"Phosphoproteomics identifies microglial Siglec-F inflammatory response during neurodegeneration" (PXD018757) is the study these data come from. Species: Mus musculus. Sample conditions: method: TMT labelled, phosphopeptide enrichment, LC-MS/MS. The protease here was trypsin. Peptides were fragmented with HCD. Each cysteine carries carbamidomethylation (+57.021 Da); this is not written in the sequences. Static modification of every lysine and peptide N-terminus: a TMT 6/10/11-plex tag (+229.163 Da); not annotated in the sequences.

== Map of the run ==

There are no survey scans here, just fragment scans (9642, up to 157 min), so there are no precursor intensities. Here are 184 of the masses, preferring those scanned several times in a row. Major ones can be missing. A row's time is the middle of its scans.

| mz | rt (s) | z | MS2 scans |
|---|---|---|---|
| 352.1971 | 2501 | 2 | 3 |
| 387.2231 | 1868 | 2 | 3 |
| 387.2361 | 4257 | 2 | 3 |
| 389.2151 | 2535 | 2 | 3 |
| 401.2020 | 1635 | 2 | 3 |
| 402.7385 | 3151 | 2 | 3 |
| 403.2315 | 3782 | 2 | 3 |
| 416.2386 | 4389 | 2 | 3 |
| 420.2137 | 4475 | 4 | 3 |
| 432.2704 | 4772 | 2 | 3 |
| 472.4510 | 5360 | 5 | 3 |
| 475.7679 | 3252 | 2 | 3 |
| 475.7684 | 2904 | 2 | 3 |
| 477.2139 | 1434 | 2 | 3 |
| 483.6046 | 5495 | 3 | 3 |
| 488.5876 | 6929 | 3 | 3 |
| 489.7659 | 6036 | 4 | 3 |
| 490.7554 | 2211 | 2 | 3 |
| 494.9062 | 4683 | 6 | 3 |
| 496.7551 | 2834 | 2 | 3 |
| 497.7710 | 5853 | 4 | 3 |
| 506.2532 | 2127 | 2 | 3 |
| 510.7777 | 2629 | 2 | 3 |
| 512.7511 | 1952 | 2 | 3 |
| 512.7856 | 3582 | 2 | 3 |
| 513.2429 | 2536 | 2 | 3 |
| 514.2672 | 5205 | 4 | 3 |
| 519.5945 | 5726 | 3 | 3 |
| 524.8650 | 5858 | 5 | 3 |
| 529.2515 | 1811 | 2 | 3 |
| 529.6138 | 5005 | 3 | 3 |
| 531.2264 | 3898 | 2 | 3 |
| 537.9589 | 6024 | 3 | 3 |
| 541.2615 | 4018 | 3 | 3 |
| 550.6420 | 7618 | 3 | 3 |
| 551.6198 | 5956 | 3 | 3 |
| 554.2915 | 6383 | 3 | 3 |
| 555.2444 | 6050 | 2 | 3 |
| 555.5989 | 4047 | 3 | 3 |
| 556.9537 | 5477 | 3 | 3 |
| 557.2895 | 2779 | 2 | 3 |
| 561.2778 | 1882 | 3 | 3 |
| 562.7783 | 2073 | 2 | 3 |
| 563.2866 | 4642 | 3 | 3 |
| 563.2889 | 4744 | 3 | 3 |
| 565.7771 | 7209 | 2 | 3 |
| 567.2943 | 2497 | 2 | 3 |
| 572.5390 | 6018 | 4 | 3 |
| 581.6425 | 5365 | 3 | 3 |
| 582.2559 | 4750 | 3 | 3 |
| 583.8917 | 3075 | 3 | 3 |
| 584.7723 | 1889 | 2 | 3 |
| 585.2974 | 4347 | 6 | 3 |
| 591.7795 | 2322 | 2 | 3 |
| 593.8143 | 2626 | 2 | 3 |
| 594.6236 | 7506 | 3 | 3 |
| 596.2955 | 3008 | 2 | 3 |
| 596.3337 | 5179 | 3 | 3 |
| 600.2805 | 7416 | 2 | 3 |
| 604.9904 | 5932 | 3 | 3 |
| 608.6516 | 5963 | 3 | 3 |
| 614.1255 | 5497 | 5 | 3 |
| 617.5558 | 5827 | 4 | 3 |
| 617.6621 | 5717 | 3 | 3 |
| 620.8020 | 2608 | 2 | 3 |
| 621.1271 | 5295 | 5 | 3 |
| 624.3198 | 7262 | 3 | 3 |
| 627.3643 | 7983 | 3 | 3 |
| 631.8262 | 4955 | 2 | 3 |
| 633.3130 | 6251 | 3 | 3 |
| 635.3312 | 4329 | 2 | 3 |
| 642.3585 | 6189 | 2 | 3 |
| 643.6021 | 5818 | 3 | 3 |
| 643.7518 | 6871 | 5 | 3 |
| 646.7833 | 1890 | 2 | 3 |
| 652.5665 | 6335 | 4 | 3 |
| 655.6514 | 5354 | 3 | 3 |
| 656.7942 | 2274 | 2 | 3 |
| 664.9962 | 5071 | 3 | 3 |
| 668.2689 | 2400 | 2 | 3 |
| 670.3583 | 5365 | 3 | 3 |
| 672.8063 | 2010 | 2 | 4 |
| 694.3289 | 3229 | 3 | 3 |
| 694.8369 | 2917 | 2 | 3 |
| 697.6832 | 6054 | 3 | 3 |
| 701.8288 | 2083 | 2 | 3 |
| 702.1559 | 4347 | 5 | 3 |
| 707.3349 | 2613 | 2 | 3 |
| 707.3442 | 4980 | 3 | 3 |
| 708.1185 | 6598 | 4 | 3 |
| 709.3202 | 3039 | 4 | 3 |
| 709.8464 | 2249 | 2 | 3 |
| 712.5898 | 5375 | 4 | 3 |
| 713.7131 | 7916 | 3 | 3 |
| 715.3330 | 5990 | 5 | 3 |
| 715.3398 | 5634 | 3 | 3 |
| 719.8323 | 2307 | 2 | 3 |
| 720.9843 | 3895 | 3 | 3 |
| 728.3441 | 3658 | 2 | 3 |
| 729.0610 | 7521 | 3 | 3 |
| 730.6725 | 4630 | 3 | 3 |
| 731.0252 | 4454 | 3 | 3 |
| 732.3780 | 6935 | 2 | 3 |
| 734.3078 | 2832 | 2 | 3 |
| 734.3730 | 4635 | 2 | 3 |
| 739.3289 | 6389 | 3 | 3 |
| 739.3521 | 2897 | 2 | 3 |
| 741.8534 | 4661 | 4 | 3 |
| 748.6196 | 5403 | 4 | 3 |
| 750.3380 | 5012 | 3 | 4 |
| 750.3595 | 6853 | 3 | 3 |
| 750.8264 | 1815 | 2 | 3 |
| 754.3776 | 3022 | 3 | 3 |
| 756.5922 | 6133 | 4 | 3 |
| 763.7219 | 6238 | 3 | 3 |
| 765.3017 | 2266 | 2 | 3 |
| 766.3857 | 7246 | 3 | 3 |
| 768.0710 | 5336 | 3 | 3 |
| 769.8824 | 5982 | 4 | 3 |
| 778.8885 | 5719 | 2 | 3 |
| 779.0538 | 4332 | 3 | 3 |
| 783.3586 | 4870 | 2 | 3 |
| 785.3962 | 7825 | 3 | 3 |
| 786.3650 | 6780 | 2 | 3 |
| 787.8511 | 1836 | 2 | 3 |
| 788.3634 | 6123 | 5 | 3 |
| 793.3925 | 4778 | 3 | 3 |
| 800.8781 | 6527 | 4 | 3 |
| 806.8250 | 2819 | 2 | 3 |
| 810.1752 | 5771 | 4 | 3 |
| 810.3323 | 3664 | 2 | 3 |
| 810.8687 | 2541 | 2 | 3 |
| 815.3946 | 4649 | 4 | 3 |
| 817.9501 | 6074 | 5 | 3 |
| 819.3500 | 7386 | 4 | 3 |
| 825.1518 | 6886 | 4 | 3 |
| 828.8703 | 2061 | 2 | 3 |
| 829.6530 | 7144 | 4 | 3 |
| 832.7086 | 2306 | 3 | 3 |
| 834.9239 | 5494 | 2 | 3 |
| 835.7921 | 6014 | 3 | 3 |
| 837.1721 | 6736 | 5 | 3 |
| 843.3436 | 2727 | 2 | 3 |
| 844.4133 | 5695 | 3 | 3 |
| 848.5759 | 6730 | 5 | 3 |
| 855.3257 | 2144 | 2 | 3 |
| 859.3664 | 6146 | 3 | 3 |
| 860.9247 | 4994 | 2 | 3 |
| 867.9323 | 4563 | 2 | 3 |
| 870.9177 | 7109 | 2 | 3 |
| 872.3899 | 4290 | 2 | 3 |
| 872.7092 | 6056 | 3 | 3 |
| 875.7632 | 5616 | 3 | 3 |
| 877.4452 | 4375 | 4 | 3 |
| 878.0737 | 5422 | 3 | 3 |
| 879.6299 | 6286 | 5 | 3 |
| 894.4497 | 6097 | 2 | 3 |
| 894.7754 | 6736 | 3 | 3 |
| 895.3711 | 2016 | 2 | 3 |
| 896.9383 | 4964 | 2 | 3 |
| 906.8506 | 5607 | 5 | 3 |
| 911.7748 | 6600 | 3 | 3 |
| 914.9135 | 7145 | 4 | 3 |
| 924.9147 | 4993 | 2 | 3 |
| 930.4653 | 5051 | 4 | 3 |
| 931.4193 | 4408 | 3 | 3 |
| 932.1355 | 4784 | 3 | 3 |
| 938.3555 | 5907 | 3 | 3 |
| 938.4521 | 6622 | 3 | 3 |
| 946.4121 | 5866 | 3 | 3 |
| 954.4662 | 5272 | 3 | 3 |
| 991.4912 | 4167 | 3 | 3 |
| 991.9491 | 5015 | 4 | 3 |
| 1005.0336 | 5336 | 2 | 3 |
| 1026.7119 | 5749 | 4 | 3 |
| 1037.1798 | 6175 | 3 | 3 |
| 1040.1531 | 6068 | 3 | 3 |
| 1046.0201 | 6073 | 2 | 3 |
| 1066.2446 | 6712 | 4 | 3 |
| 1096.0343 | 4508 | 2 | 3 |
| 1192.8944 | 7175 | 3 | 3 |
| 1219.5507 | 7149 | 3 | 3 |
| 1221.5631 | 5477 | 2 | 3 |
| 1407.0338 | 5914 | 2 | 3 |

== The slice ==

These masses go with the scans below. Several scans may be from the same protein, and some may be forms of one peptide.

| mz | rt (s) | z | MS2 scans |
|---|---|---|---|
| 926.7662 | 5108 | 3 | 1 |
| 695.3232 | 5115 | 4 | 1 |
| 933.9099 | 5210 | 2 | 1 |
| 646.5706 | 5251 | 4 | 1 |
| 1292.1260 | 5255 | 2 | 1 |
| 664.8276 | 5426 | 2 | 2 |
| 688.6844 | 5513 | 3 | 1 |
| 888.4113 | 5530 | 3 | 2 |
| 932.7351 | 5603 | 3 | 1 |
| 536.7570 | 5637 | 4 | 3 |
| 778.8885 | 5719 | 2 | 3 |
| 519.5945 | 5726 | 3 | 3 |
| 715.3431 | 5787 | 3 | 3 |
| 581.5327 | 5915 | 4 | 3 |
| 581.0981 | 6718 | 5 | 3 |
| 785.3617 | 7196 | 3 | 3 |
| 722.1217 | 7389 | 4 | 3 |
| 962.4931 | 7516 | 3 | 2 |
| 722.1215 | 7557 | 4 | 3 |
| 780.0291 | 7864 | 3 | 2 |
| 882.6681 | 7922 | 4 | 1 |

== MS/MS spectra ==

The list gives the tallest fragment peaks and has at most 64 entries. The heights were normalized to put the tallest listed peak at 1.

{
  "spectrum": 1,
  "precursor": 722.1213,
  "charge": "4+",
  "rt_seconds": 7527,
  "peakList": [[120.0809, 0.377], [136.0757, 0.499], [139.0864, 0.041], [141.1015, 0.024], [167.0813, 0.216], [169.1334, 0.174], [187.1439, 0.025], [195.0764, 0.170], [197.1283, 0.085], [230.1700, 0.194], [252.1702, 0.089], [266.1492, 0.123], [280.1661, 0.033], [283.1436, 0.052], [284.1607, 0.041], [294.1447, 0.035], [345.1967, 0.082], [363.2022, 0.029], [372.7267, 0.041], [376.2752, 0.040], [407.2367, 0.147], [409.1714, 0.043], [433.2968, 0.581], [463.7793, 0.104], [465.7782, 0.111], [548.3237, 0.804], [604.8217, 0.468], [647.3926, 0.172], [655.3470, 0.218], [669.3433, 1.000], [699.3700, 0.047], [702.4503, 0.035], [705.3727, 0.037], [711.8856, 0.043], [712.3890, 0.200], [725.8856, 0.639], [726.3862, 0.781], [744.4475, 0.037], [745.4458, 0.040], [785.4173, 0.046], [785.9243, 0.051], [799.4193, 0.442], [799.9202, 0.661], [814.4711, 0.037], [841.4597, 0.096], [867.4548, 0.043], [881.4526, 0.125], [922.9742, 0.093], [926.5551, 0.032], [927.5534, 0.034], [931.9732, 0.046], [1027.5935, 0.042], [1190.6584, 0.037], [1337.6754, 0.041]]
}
Leading candidate: DKPMYDEIFYTLS(ph)PVDGK
Reliability: 0.99
Annotated peaks:
* 120.0809 = Imm-F
* 136.0757 = Imm-Y
* 169.1334 = internal PV-CO
* 197.1283 = internal PV
* 230.1700 = intact tag
* 266.1492 = y3-NH3++
* 345.1967 = b1
* 372.7267 = y5++
* 376.2752 = y1
* 407.2367 = y6-H3PO4++
* 433.2968 = y2
* 463.7793 = y7-H3PO4++
* 465.7782 = b4++
* 548.3237 = y3
* 604.8217 = b6++
* 647.3926 = y4
* 669.3433 = b7++
* 702.4503 = b2
* 725.8856 = b8++
* 726.3862 = b8++ isotope
* 744.4475 = y5
* 799.4193 = b9++
* 799.9202 = b9++ isotope
* 926.5551 = y7-H3PO4
* 927.5534 = y7-H3PO4 isotope
* 1027.5935 = y8-H3PO4
* 1190.6584 = y9-H3PO4
* 1337.6754 = b7

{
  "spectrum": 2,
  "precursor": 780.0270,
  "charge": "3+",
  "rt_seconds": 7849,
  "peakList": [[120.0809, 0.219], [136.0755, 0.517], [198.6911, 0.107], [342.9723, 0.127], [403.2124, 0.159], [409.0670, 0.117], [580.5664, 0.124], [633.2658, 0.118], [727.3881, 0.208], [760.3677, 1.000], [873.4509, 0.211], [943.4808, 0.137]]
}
Leading candidate: ATENDIYNFFS(ph)PLNPMR
Reliability: 0.90
Annotated peaks:
* 120.0809 = Imm-F
* 136.0755 = Imm-Y
* 403.2124 = y3
* 727.3881 = y6
* 760.3677 = b5
* 873.4509 = b6
* 943.4808 = y8-H3PO4

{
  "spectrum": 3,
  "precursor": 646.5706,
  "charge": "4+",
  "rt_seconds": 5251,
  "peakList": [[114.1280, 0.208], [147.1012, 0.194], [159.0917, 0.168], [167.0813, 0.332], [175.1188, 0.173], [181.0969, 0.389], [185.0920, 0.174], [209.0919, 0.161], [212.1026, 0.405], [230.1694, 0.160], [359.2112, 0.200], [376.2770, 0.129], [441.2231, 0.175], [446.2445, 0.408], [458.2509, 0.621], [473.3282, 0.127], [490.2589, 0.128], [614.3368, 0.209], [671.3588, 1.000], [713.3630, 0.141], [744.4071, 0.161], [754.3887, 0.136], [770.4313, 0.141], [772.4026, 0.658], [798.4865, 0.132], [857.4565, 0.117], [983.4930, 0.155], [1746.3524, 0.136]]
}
Leading candidate: ESPAGTPNPTPPSS(ph)PSVGGVPWR
Reliability: 0.45
Other contenders: ESPAGTPNPT(ph)PPSSPSVGGVPWR (prob. 0.30); ESPAGTPNPTPPS(ph)SPSVGGVPWR (prob. 0.10)
The doubt is over which residue is modified.
Annotated peaks (top candidate):
* 159.0917 = Imm-W
* 167.0813 = internal SP-H2O
* 175.1188 = y1
* 185.0920 = internal SP
* 212.1026 = internal PN
* 230.1694 = intact tag
* 359.2112 = b1
* 441.2231 = y3-NH3
* 446.2445 = b2
* 458.2509 = y3
* 614.3368 = b4
* 671.3588 = b5
* 744.4071 = a6
* 754.3887 = b6-H2O
* 770.4313 = y7
* 772.4026 = b6
* 857.4565 = y8
* 983.4930 = b8

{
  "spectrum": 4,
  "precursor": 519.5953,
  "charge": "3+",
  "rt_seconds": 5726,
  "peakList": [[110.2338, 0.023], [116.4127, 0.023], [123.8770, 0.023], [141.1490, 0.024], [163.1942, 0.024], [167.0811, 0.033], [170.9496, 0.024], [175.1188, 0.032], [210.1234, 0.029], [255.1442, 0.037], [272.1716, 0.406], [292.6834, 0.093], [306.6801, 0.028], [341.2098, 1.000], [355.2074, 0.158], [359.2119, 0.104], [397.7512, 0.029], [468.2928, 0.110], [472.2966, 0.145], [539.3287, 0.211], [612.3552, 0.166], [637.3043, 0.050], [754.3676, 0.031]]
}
Leading candidate: ELAS(ph)PLALT(ph)PR
Reliability: 0.99
Annotated peaks:
* 175.1188 = y1
* 255.1442 = y2-NH3
* 272.1716 = y2
* 355.2074 = y3-H3PO4
* 359.2119 = b1
* 468.2928 = y4-H3PO4
* 472.2966 = b2
* 539.3287 = y5-H3PO4
* 612.3552 = b4-H3PO4
* 637.3043 = y5

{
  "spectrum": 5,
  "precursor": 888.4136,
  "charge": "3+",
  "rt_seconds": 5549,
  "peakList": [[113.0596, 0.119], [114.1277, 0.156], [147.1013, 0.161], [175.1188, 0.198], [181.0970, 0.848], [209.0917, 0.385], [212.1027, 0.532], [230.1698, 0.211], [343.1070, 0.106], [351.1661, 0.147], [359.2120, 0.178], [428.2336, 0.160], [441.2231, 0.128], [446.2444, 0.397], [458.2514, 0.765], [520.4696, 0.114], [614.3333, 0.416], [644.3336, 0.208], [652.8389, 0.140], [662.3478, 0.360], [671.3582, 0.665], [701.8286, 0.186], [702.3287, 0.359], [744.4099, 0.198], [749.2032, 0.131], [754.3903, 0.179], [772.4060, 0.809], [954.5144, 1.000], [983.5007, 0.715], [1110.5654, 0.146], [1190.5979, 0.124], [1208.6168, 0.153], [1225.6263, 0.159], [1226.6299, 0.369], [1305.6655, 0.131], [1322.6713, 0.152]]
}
Leading candidate: ESPAGTPNPT(ph)PPSS(ph)PSVGGVPWR
Reliability: 0.75
Other contenders: ESPAGTPNPT(ph)PPS(ph)SPSVGGVPWR (prob. 0.15)
The doubt is over which residue is modified.
Annotated peaks (top candidate):
* 175.1188 = y1
* 212.1027 = internal PN
* 230.1698 = intact tag
* 359.2120 = b1
* 428.2336 = b2-H2O
* 441.2231 = y3-NH3
* 446.2444 = b2
* 458.2514 = y3
* 614.3333 = b4
* 652.8389 = y13-H3PO4++
* 671.3582 = b5
* 701.8286 = y13++
* 744.4099 = a6
* 754.3903 = b6-H2O
* 772.4060 = b6
* 954.5144 = y9
* 983.5007 = b8
* 1110.5654 = y11-H3PO4

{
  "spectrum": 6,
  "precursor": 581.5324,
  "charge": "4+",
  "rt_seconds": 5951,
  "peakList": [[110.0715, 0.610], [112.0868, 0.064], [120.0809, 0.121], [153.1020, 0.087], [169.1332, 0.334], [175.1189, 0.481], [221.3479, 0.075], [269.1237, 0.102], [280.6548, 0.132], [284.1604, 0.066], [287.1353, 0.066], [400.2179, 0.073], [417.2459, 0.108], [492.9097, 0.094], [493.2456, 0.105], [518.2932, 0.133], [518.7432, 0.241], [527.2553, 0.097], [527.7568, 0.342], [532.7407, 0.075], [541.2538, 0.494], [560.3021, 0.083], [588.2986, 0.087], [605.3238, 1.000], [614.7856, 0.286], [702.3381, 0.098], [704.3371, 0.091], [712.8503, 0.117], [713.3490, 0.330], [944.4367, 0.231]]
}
Leading candidate: DGWNQNHFIT(ph)PVSTLER
Reliability: 0.98
Annotated peaks:
* 110.0715 = Imm-H
* 112.0868 = Imm-R-NH3
* 120.0809 = Imm-F
* 175.1189 = y1
* 284.1604 = internal PVS
* 287.1353 = y2-NH3
* 400.2179 = y3-NH3
* 417.2459 = y3
* 518.2932 = y4
* 532.7407 = b7-NH3++
* 541.2538 = b7++
* 560.3021 = a3
* 588.2986 = b3
* 605.3238 = y5
* 614.7856 = b8++
* 702.3381 = b4
* 712.8503 = b10-H3PO4++
* 944.4367 = b6

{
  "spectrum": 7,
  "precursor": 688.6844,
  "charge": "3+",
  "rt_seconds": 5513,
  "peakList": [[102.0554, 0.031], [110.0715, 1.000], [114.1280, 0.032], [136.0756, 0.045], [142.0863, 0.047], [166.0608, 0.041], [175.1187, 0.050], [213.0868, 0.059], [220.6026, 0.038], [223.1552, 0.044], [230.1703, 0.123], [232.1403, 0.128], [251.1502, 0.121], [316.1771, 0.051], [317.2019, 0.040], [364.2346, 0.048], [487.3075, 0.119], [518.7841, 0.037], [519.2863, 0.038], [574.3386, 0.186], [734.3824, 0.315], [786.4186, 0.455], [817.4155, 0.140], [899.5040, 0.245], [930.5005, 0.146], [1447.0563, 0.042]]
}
Leading candidate: SAVSPDLHIT(ph)PIYEGR
Reliability: 0.99
Annotated peaks:
* 102.0554 = Imm-E
* 110.0715 = Imm-H
* 136.0756 = Imm-Y
* 175.1187 = y1
* 213.0868 = internal PD
* 223.1552 = internal LH-CO
* 230.1703 = intact tag
* 232.1403 = y2
* 251.1502 = internal LH
* 317.2019 = b1
* 364.2346 = internal LHI
* 487.3075 = b3
* 518.7841 = b8++
* 519.2863 = b8++ isotope
* 574.3386 = b4
* 734.3824 = y6
* 786.4186 = b6
* 817.4155 = y7-H3PO4
* 899.5040 = b7
* 930.5005 = y8-H3PO4

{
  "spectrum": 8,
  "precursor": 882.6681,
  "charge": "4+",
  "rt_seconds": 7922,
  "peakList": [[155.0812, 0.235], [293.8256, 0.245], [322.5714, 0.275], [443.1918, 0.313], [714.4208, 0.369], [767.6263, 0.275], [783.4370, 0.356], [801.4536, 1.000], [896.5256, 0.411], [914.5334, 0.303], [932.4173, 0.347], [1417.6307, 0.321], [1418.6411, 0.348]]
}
Leading candidate: EELISIPEFS(ph)PVSEMIPGMSLDQNGTGNAR
Reliability: 0.50
Other contenders: EELISIPEFSPVS(ph)EMIPGMSLDQNGTGNAR (prob. 0.10)
The doubt is over which residue is modified.
Annotated peaks (top candidate):
* 155.0812 = internal PG
* 714.4208 = b4
* 783.4370 = b5-H2O
* 801.4536 = b5
* 896.5256 = b6-H2O
* 914.5334 = b6
* 932.4173 = y9
* 1417.6307 = y14
* 1418.6411 = y14 isotope

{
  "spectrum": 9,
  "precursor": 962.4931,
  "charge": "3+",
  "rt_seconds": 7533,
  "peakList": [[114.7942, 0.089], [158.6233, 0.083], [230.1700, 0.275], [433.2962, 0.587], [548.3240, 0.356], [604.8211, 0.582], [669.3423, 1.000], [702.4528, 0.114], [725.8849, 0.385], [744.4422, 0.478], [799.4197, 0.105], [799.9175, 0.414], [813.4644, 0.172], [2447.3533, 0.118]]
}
Same neutral mass as scan 1, at another charge and at about the same time. Shared peaks include that scan's b2, b6++, b7++, b8++, b9++, y2, y3 and y5.
Leading candidate: DKPMYDEIFYTLS(ph)PVDGK
Reliability: 0.98
Annotated peaks:
* 230.1700 = intact tag
* 433.2962 = y2
* 548.3240 = y3
* 604.8211 = b6++
* 669.3423 = b7++
* 702.4528 = b2
* 725.8849 = b8++
* 744.4422 = y5
* 799.4197 = b9++
* 813.4644 = y6-H3PO4

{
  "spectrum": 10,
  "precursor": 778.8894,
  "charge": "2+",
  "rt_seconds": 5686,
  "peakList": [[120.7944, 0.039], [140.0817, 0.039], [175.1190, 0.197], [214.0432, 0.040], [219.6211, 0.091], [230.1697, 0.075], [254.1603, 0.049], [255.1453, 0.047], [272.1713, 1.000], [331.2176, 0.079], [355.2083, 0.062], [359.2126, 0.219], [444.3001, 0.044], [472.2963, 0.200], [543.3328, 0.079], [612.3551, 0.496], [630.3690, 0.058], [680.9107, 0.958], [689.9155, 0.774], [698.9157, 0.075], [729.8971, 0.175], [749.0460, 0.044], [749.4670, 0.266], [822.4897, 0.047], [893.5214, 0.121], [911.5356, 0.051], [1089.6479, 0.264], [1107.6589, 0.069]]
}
The same neutral mass as scan 4, in a different charge state. The peaks in common include scan 4's b1, b2, y1 and y2.
Leading candidate: ELAS(ph)PLALT(ph)PR
Reliability: 0.99
Annotated peaks:
* 175.1190 = y1
* 230.1697 = intact tag
* 254.1603 = y2-H2O
* 255.1453 = y2-NH3
* 272.1713 = y2
* 331.2176 = a1
* 355.2083 = y3-H3PO4
* 359.2126 = b1
* 444.3001 = a2
* 472.2963 = b2
* 543.3328 = b3
* 612.3551 = b4-H3PO4
* 729.8971 = prec-H3PO4++
* 749.4670 = y7-H3PO4
* 822.4897 = b6-H3PO4
* 893.5214 = b7-H3PO4

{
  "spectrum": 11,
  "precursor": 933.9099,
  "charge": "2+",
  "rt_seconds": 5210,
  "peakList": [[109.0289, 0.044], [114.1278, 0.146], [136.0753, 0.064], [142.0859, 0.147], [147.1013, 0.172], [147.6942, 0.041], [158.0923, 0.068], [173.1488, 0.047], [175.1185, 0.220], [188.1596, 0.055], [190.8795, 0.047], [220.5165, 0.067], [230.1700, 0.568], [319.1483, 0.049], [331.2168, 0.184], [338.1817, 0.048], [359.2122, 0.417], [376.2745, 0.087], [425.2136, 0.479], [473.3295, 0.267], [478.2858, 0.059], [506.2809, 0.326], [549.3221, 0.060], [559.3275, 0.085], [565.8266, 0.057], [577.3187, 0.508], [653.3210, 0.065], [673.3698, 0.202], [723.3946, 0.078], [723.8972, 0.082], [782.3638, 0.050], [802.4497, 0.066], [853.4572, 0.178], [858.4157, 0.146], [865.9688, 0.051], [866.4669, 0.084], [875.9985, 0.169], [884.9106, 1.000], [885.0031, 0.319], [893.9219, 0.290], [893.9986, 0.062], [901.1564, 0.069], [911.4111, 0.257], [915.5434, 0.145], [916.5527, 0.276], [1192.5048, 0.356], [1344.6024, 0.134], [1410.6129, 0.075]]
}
Leading candidate: EFAPS(ph)DEELDSYR
Reliability: 0.90
Annotated peaks:
* 136.0753 = Imm-Y
* 158.0923 = y1-NH3
* 175.1185 = y1
* 230.1700 = intact tag
* 331.2168 = a1
* 338.1817 = y2
* 359.2122 = b1
* 425.2136 = y3
* 478.2858 = a2
* 506.2809 = b2
* 549.3221 = a3
* 577.3187 = b3
* 653.3210 = y5
* 782.3638 = y6
* 858.4157 = b6-H3PO4
* 884.9106 = prec-H3PO4++
* 911.4111 = y7
* 1192.5048 = y10-H3PO4
* 1344.6024 = b10-H3PO4
* 1410.6129 = y12-H3PO4

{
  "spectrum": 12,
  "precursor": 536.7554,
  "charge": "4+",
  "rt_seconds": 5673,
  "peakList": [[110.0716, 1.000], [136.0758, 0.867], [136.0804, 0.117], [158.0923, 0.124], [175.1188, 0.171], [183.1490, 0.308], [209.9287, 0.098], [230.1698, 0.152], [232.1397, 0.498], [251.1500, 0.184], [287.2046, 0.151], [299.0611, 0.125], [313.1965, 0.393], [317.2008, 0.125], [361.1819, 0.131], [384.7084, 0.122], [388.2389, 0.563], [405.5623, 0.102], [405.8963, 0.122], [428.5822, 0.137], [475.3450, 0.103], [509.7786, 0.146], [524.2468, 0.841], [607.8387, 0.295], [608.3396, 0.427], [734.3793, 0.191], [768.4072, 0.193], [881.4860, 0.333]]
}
Compared with scan 7, the neutral mass is about 79.96 Da heavier. The peaks in common include scan 7's b1, y1, y2 and y6.
Leading candidate: SAVS(ph)PDLHIT(ph)PIYEGR
Reliability: 0.99
Annotated peaks:
* 110.0716 = Imm-H
* 136.0758 = Imm-Y
* 158.0923 = y1-NH3
* 175.1188 = y1
* 230.1698 = intact tag
* 232.1397 = y2
* 251.1500 = internal LH
* 317.2008 = b1
* 361.1819 = y3
* 388.2389 = b2
* 509.7786 = b8-H3PO4++
* 524.2468 = y4
* 734.3793 = y6
* 768.4072 = b6-H3PO4
* 881.4860 = b7-H3PO4

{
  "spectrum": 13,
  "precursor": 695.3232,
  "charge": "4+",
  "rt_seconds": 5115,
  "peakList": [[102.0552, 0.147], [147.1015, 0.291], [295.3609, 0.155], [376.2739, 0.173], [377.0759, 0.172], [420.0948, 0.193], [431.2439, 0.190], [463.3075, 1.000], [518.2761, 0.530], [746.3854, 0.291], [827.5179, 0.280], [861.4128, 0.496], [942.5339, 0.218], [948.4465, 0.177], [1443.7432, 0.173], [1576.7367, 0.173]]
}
Leading candidate: SNSLDDSTEDVQSMDVS(ph)PVSK
Reliability: 0.90
Annotated peaks:
* 102.0552 = Imm-E
* 376.2739 = y1
* 431.2439 = b2
* 463.3075 = y2
* 518.2761 = b3
* 746.3854 = b5
* 827.5179 = y6-H3PO4
* 861.4128 = b6
* 948.4465 = b7

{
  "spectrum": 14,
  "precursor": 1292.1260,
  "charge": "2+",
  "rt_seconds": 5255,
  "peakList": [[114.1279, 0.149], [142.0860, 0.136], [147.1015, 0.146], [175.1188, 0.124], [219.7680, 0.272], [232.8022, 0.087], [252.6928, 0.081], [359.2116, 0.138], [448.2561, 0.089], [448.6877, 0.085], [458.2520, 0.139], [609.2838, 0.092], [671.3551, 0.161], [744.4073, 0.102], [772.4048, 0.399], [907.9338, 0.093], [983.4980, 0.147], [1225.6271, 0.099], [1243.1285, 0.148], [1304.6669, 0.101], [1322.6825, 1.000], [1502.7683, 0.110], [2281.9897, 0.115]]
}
Leading candidate: ESPAGTPNPT(ph)PPSSPSVGGVPWR
Reliability: 0.90
Annotated peaks:
* 175.1188 = y1
* 359.2116 = b1
* 458.2520 = y3
* 671.3551 = b5
* 744.4073 = a6
* 772.4048 = b6
* 983.4980 = b8
* 1225.6271 = y12
* 1243.1285 = prec-H3PO4++
* 1304.6669 = y13-H2O
* 1322.6825 = y13
* 1502.7683 = y15-H3PO4

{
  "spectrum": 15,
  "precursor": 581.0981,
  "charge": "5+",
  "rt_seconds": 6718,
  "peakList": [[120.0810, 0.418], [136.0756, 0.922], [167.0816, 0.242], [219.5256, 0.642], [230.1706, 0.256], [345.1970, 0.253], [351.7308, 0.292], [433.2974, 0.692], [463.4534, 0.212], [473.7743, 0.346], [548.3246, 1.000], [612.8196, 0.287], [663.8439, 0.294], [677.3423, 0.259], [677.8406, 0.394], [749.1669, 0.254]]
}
Against scan 9, the neutral mass is about 16.00 Da heavier. Recurring here: scan 9's y2 and y3. Shifted by that mass, divided by the ion's charge: that scan's b6++ to 612.8196, b7++ to 677.3423.
Leading candidate: DKPM(ox)YDEIFYTLS(ph)PVDGK
Reliability: 0.65
Other contenders: DKPM(ox)YDEIFY(ph)TLSPVDGK (prob. 0.15); DKPM(ox)YDEIFYT(ph)LSPVDGK (prob. 0.10)
The doubt is over which residue is modified.
Annotated peaks (top candidate):
* 120.0810 = Imm-F
* 136.0756 = Imm-Y
* 230.1706 = intact tag
* 345.1970 = b1
* 351.7308 = b2++
* 433.2974 = y2
* 473.7743 = b4++
* 548.3246 = y3
* 612.8196 = b6++
* 677.3423 = b7++
* 677.8406 = b7++ isotope

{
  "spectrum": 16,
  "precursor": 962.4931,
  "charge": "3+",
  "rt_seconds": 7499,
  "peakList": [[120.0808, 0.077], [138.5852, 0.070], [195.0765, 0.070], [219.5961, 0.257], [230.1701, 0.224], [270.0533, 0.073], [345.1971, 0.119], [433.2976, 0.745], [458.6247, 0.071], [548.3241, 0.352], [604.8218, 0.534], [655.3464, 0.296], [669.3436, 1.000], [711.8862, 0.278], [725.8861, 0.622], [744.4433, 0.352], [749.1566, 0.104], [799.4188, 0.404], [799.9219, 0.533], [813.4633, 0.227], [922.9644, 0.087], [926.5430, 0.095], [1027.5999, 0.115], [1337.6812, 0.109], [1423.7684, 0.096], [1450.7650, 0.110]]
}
Same precursor as scan 9. Shared peaks include that scan's b6++, b7++, b8++, b9++, y2, y3 and y5.
Leading candidate: DKPMYDEIFYTLS(ph)PVDGK
Reliability: 0.99
Annotated peaks:
* 120.0808 = Imm-F
* 230.1701 = intact tag
* 345.1971 = b1
* 433.2976 = y2
* 548.3241 = y3
* 604.8218 = b6++
* 669.3436 = b7++
* 725.8861 = b8++
* 744.4433 = y5
* 799.4188 = b9++
* 799.9219 = b9++ isotope
* 813.4633 = y6-H3PO4
* 922.9644 = b11-NH3++
* 926.5430 = y7-H3PO4
* 1027.5999 = y8-H3PO4
* 1337.6812 = b7
* 1450.7650 = b8

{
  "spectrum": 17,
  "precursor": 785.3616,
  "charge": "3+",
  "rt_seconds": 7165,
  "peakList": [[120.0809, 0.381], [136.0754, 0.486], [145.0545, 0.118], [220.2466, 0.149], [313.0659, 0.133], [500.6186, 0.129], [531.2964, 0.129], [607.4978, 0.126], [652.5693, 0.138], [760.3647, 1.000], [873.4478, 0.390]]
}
Leading candidate: ATENDIYNFFS(ph)PLNPM(ox)R
Reliability: 0.45
Other contenders: ATENDIY(ph)NFFSPLNPM(ox)R (prob. 0.15)
The doubt is over which residue is modified.
Annotated peaks (top candidate):
* 120.0809 = Imm-F
* 136.0754 = Imm-Y
* 531.2964 = b3
* 760.3647 = b5
* 873.4478 = b6

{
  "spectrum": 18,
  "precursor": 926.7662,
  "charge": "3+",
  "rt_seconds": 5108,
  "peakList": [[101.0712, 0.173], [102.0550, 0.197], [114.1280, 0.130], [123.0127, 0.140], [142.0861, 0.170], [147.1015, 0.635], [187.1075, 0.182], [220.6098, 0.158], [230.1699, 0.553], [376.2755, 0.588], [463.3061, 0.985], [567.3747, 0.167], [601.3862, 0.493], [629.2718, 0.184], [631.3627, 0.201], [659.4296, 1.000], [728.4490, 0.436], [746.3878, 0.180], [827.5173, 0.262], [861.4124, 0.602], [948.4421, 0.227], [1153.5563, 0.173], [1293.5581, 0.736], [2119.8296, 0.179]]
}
Same neutral mass as scan 13, at another charge and at about the same time. The peaks in common include that scan's b5, b6, b7, y1 and y2.
Leading candidate: SNSLDDSTEDVQSMDVS(ph)PVSK
Reliability: 0.99
Annotated peaks:
* 101.0712 = Imm-Q
* 102.0550 = Imm-E
* 187.1075 = internal VS
* 230.1699 = intact tag
* 376.2755 = y1
* 463.3061 = y2
* 631.3627 = b4
* 659.4296 = y4
* 728.4490 = y5-H3PO4
* 746.3878 = b5
* 827.5173 = y6-H3PO4
* 861.4124 = b6
* 948.4421 = b7
* 1153.5563 = y8-H2O
* 1293.5581 = b10
* 2119.8296 = b17

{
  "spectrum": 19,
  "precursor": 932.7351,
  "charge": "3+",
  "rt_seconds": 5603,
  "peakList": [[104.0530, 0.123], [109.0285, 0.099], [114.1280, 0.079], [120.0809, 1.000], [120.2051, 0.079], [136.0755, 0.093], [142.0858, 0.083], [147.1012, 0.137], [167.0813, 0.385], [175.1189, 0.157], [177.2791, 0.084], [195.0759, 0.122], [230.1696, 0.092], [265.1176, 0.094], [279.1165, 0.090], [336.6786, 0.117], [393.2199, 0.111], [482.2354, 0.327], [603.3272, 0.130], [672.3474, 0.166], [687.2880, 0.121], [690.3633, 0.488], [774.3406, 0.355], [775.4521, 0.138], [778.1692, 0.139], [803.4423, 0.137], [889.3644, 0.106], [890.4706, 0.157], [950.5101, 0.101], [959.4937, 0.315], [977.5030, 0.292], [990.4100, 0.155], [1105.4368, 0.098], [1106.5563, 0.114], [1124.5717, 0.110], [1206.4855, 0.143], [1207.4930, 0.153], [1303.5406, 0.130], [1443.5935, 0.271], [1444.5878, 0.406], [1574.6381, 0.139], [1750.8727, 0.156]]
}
Leading candidate: QTGSSLSSFMAS(ph)PTDTDYEYGSR
Reliability: 0.99
Annotated peaks:
* 104.0530 = Imm-M
* 120.0809 = Imm-F
* 136.0755 = Imm-Y
* 175.1189 = y1
* 230.1696 = intact tag
* 279.1165 = internal FM
* 482.2354 = y4
* 603.3272 = b4
* 672.3474 = b5-H2O
* 690.3633 = b5
* 774.3406 = y6
* 775.4521 = a6
* 803.4423 = b6
* 889.3644 = y7
* 890.4706 = b7
* 959.4937 = b8-H2O
* 977.5030 = b8
* 990.4100 = y8
* 1105.4368 = y9
* 1106.5563 = b9-H2O
* 1124.5717 = b9
* 1206.4855 = y10
* 1207.4930 = y10 isotope
* 1303.5406 = y11
* 1443.5935 = y13-H3PO4
* 1444.5878 = y13-H3PO4 isotope
* 1574.6381 = y14-H3PO4

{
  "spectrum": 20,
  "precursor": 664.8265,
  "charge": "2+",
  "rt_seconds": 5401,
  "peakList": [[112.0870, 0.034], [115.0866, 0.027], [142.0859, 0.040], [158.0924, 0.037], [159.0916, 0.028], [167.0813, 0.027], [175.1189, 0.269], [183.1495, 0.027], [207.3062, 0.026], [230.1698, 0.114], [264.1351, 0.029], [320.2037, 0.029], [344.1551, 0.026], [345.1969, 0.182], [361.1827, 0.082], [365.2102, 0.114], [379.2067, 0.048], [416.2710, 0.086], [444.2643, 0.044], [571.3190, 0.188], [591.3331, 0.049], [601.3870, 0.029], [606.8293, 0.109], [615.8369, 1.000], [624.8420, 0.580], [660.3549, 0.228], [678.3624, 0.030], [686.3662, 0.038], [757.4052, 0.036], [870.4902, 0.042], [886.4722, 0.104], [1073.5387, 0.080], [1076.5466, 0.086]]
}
Leading candidate: DVFS(ph)PIGER
Reliability: 0.99
Annotated peaks:
* 112.0870 = Imm-R-NH3
* 158.0924 = y1-NH3
* 175.1189 = y1
* 230.1698 = intact tag
* 344.1551 = y3-NH3
* 345.1969 = b1
* 361.1827 = y3
* 416.2710 = a2
* 444.2643 = b2
* 571.3190 = y5
* 591.3331 = b3
* 615.8369 = prec-H3PO4++
* 660.3549 = b4-H3PO4
* 757.4052 = b5-H3PO4
* 870.4902 = b6-H3PO4
* 886.4722 = y8-H3PO4

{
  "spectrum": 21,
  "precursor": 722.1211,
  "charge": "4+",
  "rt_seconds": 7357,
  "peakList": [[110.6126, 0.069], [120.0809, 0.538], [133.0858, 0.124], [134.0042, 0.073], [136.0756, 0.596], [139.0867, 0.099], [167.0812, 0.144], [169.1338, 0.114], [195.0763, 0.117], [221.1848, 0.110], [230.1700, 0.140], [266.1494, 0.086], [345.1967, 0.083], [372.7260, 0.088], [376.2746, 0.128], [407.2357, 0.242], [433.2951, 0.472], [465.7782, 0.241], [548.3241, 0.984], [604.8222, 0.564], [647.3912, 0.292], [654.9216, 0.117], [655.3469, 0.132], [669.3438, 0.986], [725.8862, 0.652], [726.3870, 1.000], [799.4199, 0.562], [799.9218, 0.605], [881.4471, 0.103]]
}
Same precursor as scan 1, but 3 min earlier. Shared peaks include that scan's b7++, b8++, b9++, y1, y2, y3, y4 and y5++.
Leading candidate: DKPMYDEIFYTLS(ph)PVDGK
Reliability: 0.95
Annotated peaks:
* 120.0809 = Imm-F
* 136.0756 = Imm-Y
* 230.1700 = intact tag
* 266.1494 = y3-NH3++
* 345.1967 = b1
* 372.7260 = y5++
* 376.2746 = y1
* 407.2357 = y6-H3PO4++
* 433.2951 = y2
* 465.7782 = b4++
* 548.3241 = y3
* 604.8222 = b6++
* 647.3912 = y4
* 669.3438 = b7++
* 725.8862 = b8++
* 726.3870 = b8++ isotope
* 799.4199 = b9++
* 799.9218 = b9++ isotope

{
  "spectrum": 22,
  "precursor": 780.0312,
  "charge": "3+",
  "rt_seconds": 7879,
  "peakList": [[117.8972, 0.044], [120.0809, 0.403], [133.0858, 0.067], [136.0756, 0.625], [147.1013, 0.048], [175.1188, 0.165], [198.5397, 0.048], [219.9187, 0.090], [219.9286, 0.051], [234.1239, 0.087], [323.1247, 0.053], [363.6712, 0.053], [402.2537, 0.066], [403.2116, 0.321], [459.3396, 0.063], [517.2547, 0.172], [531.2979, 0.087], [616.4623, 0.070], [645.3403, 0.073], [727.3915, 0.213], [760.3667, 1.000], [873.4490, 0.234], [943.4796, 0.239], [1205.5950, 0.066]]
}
Same precursor as scan 2. Shared peaks include that scan's b5, b6, y3 and y6.
Leading candidate: ATENDIYNFFS(ph)PLNPMR
Reliability: 0.98
Annotated peaks:
* 120.0809 = Imm-F
* 136.0756 = Imm-Y
* 175.1188 = y1
* 402.2537 = b2
* 403.2116 = y3
* 517.2547 = y4
* 531.2979 = b3
* 645.3403 = b4
* 727.3915 = y6
* 760.3667 = b5
* 873.4490 = b6
* 943.4796 = y8-H3PO4

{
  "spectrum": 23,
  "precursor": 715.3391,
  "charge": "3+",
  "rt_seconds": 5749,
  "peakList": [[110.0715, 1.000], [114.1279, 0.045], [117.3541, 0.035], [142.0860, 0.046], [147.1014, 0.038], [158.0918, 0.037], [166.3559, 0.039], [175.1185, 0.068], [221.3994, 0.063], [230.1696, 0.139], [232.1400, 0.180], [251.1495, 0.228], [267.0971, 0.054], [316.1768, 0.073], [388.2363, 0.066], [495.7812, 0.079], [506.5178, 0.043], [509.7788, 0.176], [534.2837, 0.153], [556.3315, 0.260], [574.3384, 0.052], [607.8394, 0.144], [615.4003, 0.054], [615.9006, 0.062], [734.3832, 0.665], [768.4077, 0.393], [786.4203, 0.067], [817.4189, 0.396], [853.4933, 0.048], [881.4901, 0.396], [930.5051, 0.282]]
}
Same neutral mass as scan 12, at another charge. The peaks in common include that scan's b2, y1, y2 and y6.
Leading candidate: SAVS(ph)PDLHIT(ph)PIYEGR
Reliability: 0.95
Annotated peaks:
* 110.0715 = Imm-H
* 158.0918 = y1-NH3
* 175.1185 = y1
* 230.1696 = intact tag
* 232.1400 = y2
* 251.1495 = internal LH
* 388.2363 = b2
* 509.7788 = b8-H3PO4++
* 534.2837 = y9-H3PO4++
* 556.3315 = b4-H3PO4
* 734.3832 = y6
* 768.4077 = b6-H3PO4
* 817.4189 = y7-H3PO4
* 881.4901 = b7-H3PO4
* 930.5051 = y8-H3PO4

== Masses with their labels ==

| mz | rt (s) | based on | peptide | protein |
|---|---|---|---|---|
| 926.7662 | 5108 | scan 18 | SNSLDDSTEDVQSMDVS(ph)PVSK | Map7d2 |
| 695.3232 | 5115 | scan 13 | SNSLDDSTEDVQSMDVS(ph)PVSK | Map7d2 |
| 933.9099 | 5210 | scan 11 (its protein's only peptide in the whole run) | EFAPS(ph)DEELDSYR | Spag7 (rests on one peptide) |
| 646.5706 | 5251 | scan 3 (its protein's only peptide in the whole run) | ESPAGTPNPTPPSS(ph)PSVGGVPWR (site uncertain) | Brsk2 (rests on one peptide) |
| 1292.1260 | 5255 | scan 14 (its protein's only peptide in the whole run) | ESPAGTPNPT(ph)PPSSPSVGGVPWR | Brsk2 (rests on one peptide) |
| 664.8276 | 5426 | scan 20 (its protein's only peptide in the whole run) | DVFS(ph)PIGER | Npepps (rests on one peptide) |
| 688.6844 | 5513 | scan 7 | SAVSPDLHIT(ph)PIYEGR | Pkp4 |
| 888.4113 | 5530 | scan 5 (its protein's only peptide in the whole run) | ESPAGTPNPT(ph)PPSS(ph)PSVGGVPWR (site uncertain) | Brsk2 (rests on one peptide) |
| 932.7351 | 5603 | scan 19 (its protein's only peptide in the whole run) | QTGSSLSSFMAS(ph)PTDTDYEYGSR | Tmem198 (rests on one peptide) |
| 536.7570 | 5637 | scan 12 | SAVS(ph)PDLHIT(ph)PIYEGR | Pkp4 |
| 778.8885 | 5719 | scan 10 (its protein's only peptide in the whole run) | ELAS(ph)PLALT(ph)PR | Nup210 (rests on one peptide) |
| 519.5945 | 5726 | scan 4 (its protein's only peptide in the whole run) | ELAS(ph)PLALT(ph)PR | Nup210 (rests on one peptide) |
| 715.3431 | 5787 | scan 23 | SAVS(ph)PDLHIT(ph)PIYEGR | Pkp4 |
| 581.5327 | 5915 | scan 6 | DGWNQNHFIT(ph)PVSTLER | Pkp4 |
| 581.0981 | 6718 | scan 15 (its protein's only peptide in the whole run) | DKPM(ox)YDEIFYTLS(ph)PVDGK (site uncertain) | Ehd3 (rests on one peptide) |
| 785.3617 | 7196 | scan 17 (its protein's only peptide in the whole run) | ATENDIYNFFS(ph)PLNPM(ox)R (only a guess) | Hnrnph2, if the peptide is right (rests on one peptide) |
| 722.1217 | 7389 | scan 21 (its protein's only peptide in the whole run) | DKPMYDEIFYTLS(ph)PVDGK | Ehd3 (rests on one peptide) |
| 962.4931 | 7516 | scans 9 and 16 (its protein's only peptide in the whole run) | DKPMYDEIFYTLS(ph)PVDGK | Ehd3 (rests on one peptide) |
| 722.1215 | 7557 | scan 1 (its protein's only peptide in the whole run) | DKPMYDEIFYTLS(ph)PVDGK | Ehd3 (rests on one peptide) |
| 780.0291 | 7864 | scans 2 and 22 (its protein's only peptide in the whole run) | ATENDIYNFFS(ph)PLNPMR | Hnrnph2 (rests on one peptide) |
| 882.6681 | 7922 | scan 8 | EELISIPEFS(ph)PVSEMIPGMSLDQNGTGNAR (only a guess) | Map7d2, if the peptide is right |

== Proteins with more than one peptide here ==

- Scans 6, 7, 12 and 23: 2 peptides of Plakophilin-4 (Pkp4, Q68FH0). These scans cover residues 402-417 and 1003-1019 of its 1190 residues.